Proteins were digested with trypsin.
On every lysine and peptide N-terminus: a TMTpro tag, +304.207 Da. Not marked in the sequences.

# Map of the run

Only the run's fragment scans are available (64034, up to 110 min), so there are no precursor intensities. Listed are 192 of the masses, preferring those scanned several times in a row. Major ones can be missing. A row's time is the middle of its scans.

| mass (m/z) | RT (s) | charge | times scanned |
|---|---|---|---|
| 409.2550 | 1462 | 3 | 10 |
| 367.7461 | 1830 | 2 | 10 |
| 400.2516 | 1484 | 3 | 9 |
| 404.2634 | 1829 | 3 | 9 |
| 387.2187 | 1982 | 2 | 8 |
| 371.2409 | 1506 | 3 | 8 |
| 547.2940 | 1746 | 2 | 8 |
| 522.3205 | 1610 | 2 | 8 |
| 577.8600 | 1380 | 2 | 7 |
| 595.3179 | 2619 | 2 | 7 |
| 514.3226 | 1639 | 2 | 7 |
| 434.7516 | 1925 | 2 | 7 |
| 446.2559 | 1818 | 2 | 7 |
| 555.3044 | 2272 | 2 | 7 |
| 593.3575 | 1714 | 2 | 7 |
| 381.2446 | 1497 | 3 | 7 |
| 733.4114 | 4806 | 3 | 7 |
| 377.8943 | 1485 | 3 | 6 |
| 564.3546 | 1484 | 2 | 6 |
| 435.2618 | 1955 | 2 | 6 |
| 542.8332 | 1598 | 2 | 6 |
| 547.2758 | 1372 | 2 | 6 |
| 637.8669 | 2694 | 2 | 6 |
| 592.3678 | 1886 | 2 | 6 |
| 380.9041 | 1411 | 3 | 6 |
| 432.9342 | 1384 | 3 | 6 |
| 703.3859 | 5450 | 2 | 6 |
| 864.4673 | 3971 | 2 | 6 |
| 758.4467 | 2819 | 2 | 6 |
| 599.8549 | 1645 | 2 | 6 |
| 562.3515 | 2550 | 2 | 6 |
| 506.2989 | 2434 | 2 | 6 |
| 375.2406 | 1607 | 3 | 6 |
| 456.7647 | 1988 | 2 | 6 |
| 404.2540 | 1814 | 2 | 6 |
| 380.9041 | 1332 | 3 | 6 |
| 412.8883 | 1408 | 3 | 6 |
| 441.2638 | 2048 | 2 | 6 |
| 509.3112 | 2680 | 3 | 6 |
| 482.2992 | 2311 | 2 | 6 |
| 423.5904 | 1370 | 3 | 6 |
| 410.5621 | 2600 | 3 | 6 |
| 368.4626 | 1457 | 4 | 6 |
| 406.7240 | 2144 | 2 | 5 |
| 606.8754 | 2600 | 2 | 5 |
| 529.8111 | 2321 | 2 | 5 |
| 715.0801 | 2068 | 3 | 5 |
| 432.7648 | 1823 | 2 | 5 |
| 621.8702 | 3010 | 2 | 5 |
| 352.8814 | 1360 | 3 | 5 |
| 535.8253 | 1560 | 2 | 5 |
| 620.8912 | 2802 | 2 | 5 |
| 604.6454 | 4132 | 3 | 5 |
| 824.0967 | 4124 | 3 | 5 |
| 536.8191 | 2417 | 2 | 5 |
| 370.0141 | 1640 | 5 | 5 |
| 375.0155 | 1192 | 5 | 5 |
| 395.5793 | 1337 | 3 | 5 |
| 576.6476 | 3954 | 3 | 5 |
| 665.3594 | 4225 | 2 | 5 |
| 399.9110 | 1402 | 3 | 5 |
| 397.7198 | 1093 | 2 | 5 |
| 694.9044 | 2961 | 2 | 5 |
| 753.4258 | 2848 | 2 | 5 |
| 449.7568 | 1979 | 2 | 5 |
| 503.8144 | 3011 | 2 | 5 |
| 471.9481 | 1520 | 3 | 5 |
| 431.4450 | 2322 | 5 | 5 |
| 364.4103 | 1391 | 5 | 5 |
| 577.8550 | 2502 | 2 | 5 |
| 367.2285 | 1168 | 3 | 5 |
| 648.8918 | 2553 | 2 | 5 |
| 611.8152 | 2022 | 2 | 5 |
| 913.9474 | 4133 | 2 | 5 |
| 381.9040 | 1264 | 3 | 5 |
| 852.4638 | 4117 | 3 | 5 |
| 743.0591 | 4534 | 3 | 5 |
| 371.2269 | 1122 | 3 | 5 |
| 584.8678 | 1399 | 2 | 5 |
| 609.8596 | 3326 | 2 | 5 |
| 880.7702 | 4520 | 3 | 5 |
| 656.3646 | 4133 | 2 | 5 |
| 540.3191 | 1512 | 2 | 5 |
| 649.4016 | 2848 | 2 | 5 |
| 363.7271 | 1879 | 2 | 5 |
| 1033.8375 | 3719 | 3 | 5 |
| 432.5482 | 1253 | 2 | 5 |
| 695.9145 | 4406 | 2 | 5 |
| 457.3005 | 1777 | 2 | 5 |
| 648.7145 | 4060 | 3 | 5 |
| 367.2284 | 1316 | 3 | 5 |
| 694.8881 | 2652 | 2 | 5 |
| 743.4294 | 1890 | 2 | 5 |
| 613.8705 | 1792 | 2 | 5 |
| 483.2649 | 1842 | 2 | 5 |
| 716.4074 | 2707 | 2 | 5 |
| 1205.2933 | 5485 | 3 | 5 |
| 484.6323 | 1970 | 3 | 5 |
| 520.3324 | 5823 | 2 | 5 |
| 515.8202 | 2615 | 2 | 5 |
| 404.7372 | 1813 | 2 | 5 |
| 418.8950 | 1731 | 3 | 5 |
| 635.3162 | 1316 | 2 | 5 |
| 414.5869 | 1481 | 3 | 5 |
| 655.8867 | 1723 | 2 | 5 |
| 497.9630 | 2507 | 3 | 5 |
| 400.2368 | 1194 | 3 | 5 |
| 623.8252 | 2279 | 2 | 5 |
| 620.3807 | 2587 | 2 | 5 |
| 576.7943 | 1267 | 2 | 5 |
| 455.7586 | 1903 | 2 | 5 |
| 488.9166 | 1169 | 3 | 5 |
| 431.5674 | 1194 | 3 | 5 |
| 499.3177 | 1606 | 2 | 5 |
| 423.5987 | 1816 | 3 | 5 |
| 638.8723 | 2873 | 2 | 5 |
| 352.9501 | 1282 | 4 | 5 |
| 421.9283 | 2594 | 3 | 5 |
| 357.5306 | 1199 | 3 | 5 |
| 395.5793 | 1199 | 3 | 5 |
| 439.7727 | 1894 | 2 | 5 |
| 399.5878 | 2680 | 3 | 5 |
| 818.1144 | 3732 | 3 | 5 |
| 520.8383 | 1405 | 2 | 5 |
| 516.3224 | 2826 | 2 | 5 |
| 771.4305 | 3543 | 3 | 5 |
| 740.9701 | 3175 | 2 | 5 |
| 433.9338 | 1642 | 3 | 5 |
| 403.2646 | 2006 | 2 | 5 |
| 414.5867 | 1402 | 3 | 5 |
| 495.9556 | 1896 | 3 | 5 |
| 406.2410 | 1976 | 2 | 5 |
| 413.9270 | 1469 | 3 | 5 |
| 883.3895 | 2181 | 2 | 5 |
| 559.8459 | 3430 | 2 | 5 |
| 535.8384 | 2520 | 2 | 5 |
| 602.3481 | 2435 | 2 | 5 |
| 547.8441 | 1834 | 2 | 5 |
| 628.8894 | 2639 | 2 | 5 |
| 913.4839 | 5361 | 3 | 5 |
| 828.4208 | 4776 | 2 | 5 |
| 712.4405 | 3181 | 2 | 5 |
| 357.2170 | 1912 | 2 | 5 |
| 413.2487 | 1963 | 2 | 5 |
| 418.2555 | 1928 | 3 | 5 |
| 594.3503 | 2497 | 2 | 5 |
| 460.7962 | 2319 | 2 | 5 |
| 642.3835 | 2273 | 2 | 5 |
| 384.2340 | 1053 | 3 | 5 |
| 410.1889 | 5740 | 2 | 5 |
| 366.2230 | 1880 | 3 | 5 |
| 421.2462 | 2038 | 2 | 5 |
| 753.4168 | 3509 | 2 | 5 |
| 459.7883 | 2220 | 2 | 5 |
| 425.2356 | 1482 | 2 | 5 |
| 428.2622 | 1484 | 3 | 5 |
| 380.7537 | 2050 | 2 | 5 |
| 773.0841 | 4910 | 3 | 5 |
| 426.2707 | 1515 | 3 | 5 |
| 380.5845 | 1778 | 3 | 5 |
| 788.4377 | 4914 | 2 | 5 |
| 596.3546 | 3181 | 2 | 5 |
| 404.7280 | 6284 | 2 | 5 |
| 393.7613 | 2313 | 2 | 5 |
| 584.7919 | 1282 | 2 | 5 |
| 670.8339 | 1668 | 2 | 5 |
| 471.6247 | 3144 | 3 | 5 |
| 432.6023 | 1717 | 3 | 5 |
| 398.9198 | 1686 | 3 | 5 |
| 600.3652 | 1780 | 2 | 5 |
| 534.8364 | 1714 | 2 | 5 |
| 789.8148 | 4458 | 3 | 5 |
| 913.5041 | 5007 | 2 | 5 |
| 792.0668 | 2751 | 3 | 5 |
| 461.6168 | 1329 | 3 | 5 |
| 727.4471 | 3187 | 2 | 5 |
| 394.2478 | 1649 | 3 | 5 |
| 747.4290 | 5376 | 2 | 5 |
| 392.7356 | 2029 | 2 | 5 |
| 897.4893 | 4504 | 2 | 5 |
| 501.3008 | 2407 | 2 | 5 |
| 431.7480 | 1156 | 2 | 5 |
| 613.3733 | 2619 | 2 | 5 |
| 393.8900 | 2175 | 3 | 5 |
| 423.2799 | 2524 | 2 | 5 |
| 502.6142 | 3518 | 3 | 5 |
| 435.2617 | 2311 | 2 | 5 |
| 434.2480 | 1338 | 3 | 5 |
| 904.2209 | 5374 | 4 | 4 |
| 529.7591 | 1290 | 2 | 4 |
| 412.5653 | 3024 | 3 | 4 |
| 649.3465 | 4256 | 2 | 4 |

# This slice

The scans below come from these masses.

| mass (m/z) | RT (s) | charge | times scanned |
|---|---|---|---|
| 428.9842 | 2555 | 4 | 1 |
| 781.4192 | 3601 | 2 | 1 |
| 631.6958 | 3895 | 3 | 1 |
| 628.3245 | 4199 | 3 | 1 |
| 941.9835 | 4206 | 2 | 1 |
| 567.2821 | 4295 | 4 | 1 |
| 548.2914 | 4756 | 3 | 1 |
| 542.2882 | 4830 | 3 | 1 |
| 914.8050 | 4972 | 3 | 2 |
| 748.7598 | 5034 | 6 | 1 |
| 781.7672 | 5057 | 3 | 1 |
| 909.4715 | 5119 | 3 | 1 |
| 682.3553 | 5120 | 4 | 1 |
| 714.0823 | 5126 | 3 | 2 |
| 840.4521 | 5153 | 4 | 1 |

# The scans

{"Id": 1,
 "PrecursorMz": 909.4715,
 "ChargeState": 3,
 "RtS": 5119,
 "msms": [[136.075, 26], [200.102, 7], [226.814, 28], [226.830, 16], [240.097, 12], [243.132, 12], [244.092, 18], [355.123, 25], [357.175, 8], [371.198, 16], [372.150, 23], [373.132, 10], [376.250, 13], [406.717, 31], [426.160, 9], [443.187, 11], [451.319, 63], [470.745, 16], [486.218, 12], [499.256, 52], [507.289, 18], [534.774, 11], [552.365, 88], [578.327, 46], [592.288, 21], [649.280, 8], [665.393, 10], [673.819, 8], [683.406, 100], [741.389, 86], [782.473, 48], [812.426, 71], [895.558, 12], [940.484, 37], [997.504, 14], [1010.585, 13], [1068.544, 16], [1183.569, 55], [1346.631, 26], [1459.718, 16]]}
First choice: AMAYAQGADYLEQDLVMTK, probability 0.99
Ions assigned: 451.32 -> y1; 552.37 -> y2; 683.41 -> y3; 782.47 -> y4; 895.56 -> y5; 1010.59 -> y6; 376.25 -> b1; 507.29 -> b2; 578.33 -> b3; 741.39 -> b4; 812.43 -> b5; 940.48 -> b6; 997.50 -> b7; 1068.54 -> b8; 1183.57 -> b9; 1346.63 -> b10; 1459.72 -> b11; 665.39 -> y3-H2O; 200.10 -> internal AQ; 243.13 -> internal LE; 244.09 -> internal QD; 355.12 -> internal EQD-H2O; 357.18 -> internal QDL; 372.15 -> internal QGAD; 373.13 -> internal EQD; 486.22 -> internal LEQD; 136.08 -> imm. Y

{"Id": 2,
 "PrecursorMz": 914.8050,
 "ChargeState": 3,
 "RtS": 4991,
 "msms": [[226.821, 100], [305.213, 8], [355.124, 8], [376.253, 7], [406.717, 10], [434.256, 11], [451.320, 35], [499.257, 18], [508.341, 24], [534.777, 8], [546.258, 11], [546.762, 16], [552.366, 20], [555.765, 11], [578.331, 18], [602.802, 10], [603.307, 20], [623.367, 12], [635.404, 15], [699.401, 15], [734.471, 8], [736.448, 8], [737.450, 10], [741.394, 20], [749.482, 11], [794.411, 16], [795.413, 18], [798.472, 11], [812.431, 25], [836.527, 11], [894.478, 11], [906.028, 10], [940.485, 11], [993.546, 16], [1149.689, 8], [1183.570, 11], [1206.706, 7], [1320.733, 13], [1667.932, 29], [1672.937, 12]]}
Relative to scan 1, the neutral mass is about 16.00 Da heavier. The peaks in common include scan 1's b1, b3, b4, b5, b6, b9, y1 and y2. Shifted by that mass: that scan's y3 to 699.40, y4 to 798.47.
First choice: AMAYAQGADYLEQDLVM(ox)TK, probability 0.99
Ions assigned: 451.32 -> y1; 552.37 -> y2; 699.40 -> y3; 798.47 -> y4; 376.25 -> b1; 578.33 -> b3; 741.39 -> b4; 812.43 -> b5; 940.49 -> b6; 1183.57 -> b9; 635.40 -> y3-CH4SO; 734.47 -> y4-CH4SO; 794.41 -> b5-H2O; 305.21 -> tag ion

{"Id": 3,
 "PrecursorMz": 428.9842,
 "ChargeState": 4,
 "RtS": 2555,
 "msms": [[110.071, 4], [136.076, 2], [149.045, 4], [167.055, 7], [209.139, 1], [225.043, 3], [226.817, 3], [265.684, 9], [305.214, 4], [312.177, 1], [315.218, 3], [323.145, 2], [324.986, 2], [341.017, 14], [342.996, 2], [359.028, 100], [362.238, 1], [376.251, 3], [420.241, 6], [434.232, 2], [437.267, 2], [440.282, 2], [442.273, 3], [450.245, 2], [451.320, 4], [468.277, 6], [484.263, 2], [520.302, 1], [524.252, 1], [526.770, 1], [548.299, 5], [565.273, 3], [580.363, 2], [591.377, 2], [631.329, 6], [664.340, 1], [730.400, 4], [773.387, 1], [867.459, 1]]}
First choice: DQIGQHVFTAHR, probability 0.99
Ions assigned: 312.18 -> y2; 484.26 -> y4; 631.33 -> y5; 730.40 -> y6; 867.46 -> y7; 434.23 -> y7²⁺; 526.77 -> y9²⁺; 420.24 -> b1; 548.30 -> b2; 520.30 -> a2; 110.07 -> imm. H; 305.21 -> tag ion

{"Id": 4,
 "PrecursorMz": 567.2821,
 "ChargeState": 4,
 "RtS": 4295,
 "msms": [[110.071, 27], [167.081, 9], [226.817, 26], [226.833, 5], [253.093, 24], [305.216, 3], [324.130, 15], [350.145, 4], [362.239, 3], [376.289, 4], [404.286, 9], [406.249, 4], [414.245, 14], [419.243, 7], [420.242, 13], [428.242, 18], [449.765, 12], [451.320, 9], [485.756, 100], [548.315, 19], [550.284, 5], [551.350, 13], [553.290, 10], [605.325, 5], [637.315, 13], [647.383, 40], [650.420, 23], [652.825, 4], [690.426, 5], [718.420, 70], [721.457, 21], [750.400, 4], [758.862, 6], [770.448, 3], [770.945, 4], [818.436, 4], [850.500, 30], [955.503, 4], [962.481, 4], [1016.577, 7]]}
First choice: DPLGMHPHDPDISMLMR, probability 0.99
Ions assigned: 419.24 -> y3; 550.28 -> y4; 637.32 -> y5; 750.40 -> y6; 962.48 -> y8; 420.24 -> b1; 818.44 -> b5; 955.50 -> b6; 652.83 -> b9²⁺; 758.86 -> b11²⁺; 110.07 -> imm. H; 305.22 -> tag ion

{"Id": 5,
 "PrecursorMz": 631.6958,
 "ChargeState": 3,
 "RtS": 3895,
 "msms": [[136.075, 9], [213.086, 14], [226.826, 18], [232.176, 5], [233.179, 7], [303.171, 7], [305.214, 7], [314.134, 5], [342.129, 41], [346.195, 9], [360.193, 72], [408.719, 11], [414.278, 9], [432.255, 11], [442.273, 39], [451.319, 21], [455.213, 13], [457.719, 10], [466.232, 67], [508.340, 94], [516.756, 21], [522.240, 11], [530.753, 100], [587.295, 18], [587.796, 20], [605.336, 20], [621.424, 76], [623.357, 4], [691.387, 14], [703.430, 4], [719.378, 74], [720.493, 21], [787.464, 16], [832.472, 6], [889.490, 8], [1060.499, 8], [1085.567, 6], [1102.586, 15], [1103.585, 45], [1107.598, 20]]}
First choice: HYNPDELVLGK, probability 0.50; HYNPDEIVLGK, probability 0.50
The sequence fits with Ile and with Leu.
Ions assigned (best match): 451.32 -> y1; 508.34 -> y2; 621.42 -> y3; 720.49 -> y4; 442.27 -> b1; 605.34 -> b2; 303.17 -> b2²⁺; 719.38 -> b3; 360.19 -> b3²⁺; 408.72 -> b4²⁺; 466.23 -> b5²⁺; 1060.50 -> b6; 530.75 -> b6²⁺; 587.30 -> b7²⁺; 457.72 -> b5-NH3²⁺; 522.24 -> b6-NH3²⁺; 414.28 -> a1; 691.39 -> a3; 213.09 -> internal PD; 342.13 -> internal PDE; 455.21 -> internal PDEL; 136.08 -> imm. Y; 305.21 -> tag ion; 587.80 -> b7²⁺ M+1

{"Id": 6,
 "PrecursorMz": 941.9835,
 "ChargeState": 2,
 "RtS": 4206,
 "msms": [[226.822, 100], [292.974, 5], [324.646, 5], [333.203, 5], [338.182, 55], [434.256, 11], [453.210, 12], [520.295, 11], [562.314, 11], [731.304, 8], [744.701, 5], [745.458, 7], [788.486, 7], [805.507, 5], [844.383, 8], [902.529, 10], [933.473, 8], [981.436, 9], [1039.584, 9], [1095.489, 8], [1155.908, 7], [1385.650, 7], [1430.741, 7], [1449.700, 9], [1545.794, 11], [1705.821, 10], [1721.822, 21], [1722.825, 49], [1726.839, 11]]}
First choice: EQLLNHLYDDYR, probability 0.99
Ions assigned: 338.18 -> y2; 453.21 -> y3; 731.30 -> y5; 844.38 -> y6; 981.44 -> y7; 1095.49 -> y8; 1449.70 -> y11; 434.26 -> b1; 562.31 -> b2; 788.49 -> b4; 902.53 -> b5; 1039.58 -> b6; 520.30 -> b6²⁺; 1430.74 -> b9; 1545.79 -> b10; 933.47 -> precursor-NH3²⁺

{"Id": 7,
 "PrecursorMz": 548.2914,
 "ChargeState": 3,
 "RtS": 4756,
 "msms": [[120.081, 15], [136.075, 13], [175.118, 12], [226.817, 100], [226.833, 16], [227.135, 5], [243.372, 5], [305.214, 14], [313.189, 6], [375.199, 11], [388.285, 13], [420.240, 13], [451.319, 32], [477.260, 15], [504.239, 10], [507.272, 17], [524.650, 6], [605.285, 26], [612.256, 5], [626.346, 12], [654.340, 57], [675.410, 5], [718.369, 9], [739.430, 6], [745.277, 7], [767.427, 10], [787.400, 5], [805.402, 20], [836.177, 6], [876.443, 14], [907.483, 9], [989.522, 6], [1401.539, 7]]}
First choice: DSFLASLTEAER, probability 0.99
Ions assigned: 175.12 -> y1; 375.20 -> y3; 504.24 -> y4; 605.29 -> y5; 718.37 -> y6; 805.40 -> y7; 876.44 -> y8; 989.52 -> y9; 420.24 -> b1; 507.27 -> b2; 654.34 -> b3; 767.43 -> b4; 907.48 -> b6-H2O; 626.35 -> a3; 739.43 -> a4; 120.08 -> imm. F; 305.21 -> tag ion

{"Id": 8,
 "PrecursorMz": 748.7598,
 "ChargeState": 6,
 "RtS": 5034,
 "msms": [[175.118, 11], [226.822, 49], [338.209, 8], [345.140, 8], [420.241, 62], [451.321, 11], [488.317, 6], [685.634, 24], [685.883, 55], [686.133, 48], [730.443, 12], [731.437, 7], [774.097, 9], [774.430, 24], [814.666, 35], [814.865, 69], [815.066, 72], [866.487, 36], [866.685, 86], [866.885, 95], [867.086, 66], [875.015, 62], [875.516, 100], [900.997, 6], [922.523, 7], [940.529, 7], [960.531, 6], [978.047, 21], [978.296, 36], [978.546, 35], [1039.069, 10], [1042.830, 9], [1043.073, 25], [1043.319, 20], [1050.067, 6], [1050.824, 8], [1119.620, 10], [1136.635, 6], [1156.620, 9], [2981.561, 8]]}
First choice: DVRQPEVKEEKPEFDPILLRPVDDLELTVR, probability 0.90
Ions assigned: 175.12 -> y1; 488.32 -> y4; 730.44 -> y6; 1156.62 -> y10; 875.02 -> y15²⁺; 420.24 -> b1; 338.21 -> b3²⁺; 901.00 -> b10-H2O²⁺; 875.52 -> y15²⁺ M+1

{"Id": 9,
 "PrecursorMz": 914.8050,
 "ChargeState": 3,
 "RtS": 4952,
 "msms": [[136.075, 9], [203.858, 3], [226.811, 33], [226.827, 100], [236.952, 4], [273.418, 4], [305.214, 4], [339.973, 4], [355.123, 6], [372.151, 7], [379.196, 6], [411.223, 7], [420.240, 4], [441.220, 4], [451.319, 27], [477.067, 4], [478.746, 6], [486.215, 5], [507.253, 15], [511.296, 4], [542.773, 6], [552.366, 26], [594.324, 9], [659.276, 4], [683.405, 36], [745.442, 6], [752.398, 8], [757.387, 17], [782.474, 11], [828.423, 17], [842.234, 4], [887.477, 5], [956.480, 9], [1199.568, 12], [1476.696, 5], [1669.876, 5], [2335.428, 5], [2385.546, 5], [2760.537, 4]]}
Relative to scan 1, the neutral mass is about 16.00 Da heavier. Shared peaks include that scan's y1, y2, y3 and y4. Shifted by that mass: scan 1's b3 to 594.32, b4 to 757.39, b5 to 828.42, b6 to 956.48, b9 to 1199.57.
First choice: AM(ox)AYAQGADYLEQDLVMTK, probability 0.99
Ions assigned: 451.32 -> y1; 552.37 -> y2; 683.41 -> y3; 782.47 -> y4; 594.32 -> b3; 757.39 -> b4; 828.42 -> b5; 956.48 -> b6; 1199.57 -> b9; 372.15 -> internal QGAD; 486.22 -> internal LEQD; 136.08 -> imm. Y; 305.21 -> tag ion

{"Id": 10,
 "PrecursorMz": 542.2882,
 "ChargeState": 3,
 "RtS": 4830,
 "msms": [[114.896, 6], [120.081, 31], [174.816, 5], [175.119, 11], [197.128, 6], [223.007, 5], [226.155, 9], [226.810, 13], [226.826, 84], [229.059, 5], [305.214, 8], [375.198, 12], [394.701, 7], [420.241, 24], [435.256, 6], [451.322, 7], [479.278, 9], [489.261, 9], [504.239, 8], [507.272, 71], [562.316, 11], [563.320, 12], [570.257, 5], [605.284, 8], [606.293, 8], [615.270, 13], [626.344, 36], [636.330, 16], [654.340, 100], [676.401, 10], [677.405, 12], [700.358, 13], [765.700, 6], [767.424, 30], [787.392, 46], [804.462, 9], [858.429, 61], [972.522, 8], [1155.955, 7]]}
Relative to scan 7, the neutral mass is about 18.01 Da lighter. Shared peaks include that scan's b1, b2, b3, b4, y1, y3 and y4. Moved by the same mass: that scan's y6 to 700.36, y7 to 787.39, y8 to 858.43.
First choice: DSFLASLT(-h2o)EAER, probability 0.65; DSFLAS(-h2o)LTEAER, probability 0.15
The site of the modification is ambiguous.
Ions assigned (best match): 175.12 -> y1; 375.20 -> y3; 504.24 -> y4; 700.36 -> y6; 787.39 -> y7; 858.43 -> y8; 420.24 -> b1; 507.27 -> b2; 654.34 -> b3; 767.42 -> b4; 489.26 -> b2-H2O; 636.33 -> b3-H2O; 479.28 -> a2; 626.34 -> a3; 197.13 -> internal LT(-h2o); 120.08 -> imm. F; 305.21 -> tag ion

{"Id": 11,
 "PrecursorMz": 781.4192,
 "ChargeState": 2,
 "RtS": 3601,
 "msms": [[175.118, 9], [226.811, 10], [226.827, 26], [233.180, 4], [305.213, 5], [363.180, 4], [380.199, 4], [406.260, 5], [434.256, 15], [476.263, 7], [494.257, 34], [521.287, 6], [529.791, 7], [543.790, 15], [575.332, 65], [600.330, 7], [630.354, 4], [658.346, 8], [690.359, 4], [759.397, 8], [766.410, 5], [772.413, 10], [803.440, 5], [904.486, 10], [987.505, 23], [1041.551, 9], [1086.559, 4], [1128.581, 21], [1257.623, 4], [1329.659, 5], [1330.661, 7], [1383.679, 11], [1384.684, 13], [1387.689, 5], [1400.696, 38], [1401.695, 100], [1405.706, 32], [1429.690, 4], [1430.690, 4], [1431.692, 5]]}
First choice: ESHTIDVLMGR, probability 0.99
Ions assigned: 175.12 -> y1; 363.18 -> y3; 476.26 -> y4; 575.33 -> y5; 690.36 -> y6; 803.44 -> y7; 904.49 -> y8; 1041.55 -> y9; 1128.58 -> y10; 434.26 -> b1; 521.29 -> b2; 658.35 -> b3; 759.40 -> b4; 987.51 -> b6; 494.26 -> b6²⁺; 543.79 -> b7²⁺; 600.33 -> b8²⁺; 406.26 -> a1; 630.35 -> a3; 772.41 -> precursor-H2O²⁺; 305.21 -> tag ion

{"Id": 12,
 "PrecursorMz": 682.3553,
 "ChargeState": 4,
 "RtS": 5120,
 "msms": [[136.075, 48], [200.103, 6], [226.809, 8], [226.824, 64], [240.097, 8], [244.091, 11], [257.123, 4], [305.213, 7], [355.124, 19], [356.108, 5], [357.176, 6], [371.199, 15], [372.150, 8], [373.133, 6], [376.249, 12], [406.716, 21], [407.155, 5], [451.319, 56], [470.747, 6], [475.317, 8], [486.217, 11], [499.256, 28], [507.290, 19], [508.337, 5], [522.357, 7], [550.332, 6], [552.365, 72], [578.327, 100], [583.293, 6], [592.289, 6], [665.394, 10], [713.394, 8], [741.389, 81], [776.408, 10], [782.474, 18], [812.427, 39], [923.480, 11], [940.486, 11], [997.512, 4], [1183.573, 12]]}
The same neutral mass as scan 1, at another charge and at about the same time. Shared peaks include that scan's b4, b5, b6, b7, b9, y1, y2 and y4.
First choice: AMAYAQGADYLEQDLVMTK, probability 0.99
Ions assigned: 451.32 -> y1; 552.37 -> y2; 782.47 -> y4; 376.25 -> b1; 507.29 -> b2; 578.33 -> b3; 741.39 -> b4; 812.43 -> b5; 940.49 -> b6; 997.51 -> b7; 1183.57 -> b9; 665.39 -> y3-H2O; 550.33 -> a3; 713.39 -> a4; 200.10 -> internal AQ; 244.09 -> internal QD; 257.12 -> internal AQG; 355.12 -> internal EQD-H2O; 357.18 -> internal QDL; 372.15 -> internal QGAD; 373.13 -> internal EQD; 407.16 -> internal GADY; 486.22 -> internal LEQD; 136.08 -> imm. Y; 305.21 -> tag ion

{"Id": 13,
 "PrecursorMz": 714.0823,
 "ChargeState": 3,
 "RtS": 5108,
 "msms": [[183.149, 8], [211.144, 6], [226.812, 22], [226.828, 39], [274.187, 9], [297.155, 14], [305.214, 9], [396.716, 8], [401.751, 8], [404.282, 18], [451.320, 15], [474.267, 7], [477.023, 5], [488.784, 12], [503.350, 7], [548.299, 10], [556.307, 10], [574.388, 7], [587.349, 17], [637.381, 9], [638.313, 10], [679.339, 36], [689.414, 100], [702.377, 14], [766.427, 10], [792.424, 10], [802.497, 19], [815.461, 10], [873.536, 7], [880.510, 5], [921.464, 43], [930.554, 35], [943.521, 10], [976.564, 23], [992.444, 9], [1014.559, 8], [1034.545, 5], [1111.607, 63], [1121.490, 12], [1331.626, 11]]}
First choice: VVADIAGVPAQIN(deam)IAEVR, probability 0.99
Ions assigned: 274.19 -> y2; 474.27 -> y4; 587.35 -> y5; 702.38 -> y6; 815.46 -> y7; 943.52 -> y8; 1014.56 -> y9; 1111.61 -> y10; 556.31 -> y10²⁺; 404.28 -> b1; 503.35 -> b2; 574.39 -> b3; 689.41 -> b4; 802.50 -> b5; 873.54 -> b6; 930.55 -> b7; 297.16 -> internal PAQ; 305.21 -> tag ion

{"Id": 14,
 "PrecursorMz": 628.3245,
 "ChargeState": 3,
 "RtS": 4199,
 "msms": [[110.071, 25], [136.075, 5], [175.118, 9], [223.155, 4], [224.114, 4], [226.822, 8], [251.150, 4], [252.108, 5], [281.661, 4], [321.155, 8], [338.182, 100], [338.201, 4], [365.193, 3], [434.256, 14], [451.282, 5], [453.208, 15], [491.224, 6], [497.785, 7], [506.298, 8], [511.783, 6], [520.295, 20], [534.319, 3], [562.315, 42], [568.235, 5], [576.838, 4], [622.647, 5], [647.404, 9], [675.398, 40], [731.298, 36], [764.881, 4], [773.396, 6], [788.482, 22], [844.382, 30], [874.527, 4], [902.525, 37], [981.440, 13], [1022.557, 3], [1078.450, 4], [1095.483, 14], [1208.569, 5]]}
Same neutral mass as scan 6, in a different charge state and at about the same time. Shared peaks include that scan's b5, b6²⁺, y2, y3, y5, y6, y7 and y8.
First choice: EQLLNHLYDDYR, probability 0.99
Ions assigned: 175.12 -> y1; 338.18 -> y2; 453.21 -> y3; 568.24 -> y4; 731.30 -> y5; 844.38 -> y6; 981.44 -> y7; 491.22 -> y7²⁺; 1095.48 -> y8; 1208.57 -> y9; 434.26 -> b1; 562.32 -> b2; 675.40 -> b3; 788.48 -> b4; 902.53 -> b5; 520.30 -> b6²⁺; 576.84 -> b7²⁺; 773.40 -> b10²⁺; 321.16 -> y2-NH3; 1078.45 -> y8-NH3; 1022.56 -> b6-NH3; 511.78 -> b6-NH3²⁺; 764.88 -> b10-NH3²⁺; 534.32 -> a2; 647.40 -> a3; 874.53 -> a5; 622.65 -> precursor-NH3³⁺; 223.16 -> internal HL-CO; 224.11 -> internal NH-CO; 251.15 -> internal HL; 252.11 -> internal NH; 365.19 -> internal LNH; 110.07 -> imm. H; 136.08 -> imm. Y

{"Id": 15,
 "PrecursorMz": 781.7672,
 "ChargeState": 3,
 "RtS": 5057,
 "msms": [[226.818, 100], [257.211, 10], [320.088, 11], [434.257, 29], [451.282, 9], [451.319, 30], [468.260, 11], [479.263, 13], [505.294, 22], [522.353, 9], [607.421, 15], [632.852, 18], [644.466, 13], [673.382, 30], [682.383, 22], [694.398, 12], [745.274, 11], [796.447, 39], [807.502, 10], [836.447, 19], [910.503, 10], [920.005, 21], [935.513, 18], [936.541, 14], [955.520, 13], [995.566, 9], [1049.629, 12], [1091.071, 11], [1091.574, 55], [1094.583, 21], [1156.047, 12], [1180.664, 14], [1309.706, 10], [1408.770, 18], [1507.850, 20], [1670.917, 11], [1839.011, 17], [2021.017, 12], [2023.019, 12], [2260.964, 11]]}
First choice: EAPAYVVEMIEAEKR, probability 0.99
Ions assigned: 607.42 -> y2; 807.50 -> y4; 936.54 -> y5; 1049.63 -> y6; 1180.66 -> y7; 1309.71 -> y8; 1408.77 -> y9; 1507.85 -> y10; 1670.92 -> y11; 1839.01 -> y13; 920.01 -> y13²⁺; 955.52 -> y14²⁺; 434.26 -> b1; 505.29 -> b2; 673.38 -> b4; 836.45 -> b5; 935.51 -> b6

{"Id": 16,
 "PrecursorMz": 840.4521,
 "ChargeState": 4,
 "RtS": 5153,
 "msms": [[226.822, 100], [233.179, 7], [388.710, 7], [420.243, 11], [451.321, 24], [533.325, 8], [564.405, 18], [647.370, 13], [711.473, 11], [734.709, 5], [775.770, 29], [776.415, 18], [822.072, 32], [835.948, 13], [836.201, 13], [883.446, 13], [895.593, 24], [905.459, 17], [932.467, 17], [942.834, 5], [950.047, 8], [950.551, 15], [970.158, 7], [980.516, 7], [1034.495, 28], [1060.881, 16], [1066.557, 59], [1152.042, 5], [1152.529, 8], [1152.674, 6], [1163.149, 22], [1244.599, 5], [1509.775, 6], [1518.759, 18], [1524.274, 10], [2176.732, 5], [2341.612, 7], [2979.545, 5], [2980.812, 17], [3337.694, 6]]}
First choice: DLNEEEPSEIEASKFDLAFIK with a sodium ion in place of a proton (+21.982 Da) (unlocalised), probability 0.90
Ions assigned: 451.32 -> y1; 564.41 -> y2; 711.47 -> y3; 895.59 -> y5; 950.05 -> y11²⁺; 1163.15 -> y15²⁺; 775.77 -> y15³⁺; 942.83 -> y19³⁺; 980.52 -> y20³⁺; 420.24 -> b1; 533.33 -> b2; 647.37 -> b3; 776.42 -> b4; 905.46 -> b5; 1034.50 -> b6; 835.95 -> precursor-H2O⁴⁺; 836.20 -> precursor-NH3⁴⁺; 950.55 -> y11²⁺ M+1

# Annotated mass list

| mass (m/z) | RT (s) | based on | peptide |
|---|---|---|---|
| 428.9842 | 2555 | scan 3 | DQIGQHVFTAHR |
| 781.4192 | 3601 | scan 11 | ESHTIDVLMGR |
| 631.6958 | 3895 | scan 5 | HYNPDELVLGK (I or L uncertain) |
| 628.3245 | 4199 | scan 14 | EQLLNHLYDDYR |
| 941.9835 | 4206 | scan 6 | EQLLNHLYDDYR |
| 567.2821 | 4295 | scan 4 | DPLGMHPHDPDISMLMR |
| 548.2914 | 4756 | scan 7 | DSFLASLTEAER |
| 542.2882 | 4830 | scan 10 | DSFLASLT(-h2o)EAER (uncertain) |
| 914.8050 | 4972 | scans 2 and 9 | AMAYAQGADYLEQDLVM(ox)TK |
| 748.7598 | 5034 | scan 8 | DVRQPEVKEEKPEFDPILLRPVDDLELTVR |
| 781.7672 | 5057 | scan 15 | EAPAYVVEMIEAEKR |
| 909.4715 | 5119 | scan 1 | AMAYAQGADYLEQDLVMTK |
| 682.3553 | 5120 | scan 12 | AMAYAQGADYLEQDLVMTK |
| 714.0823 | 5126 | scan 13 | VVADIAGVPAQIN(deam)IAEVR |
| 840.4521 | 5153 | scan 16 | DLNEEEPSEIEASKFDLAFIK plus a sodium ion in place of a proton (+21.982 Da), site not determined |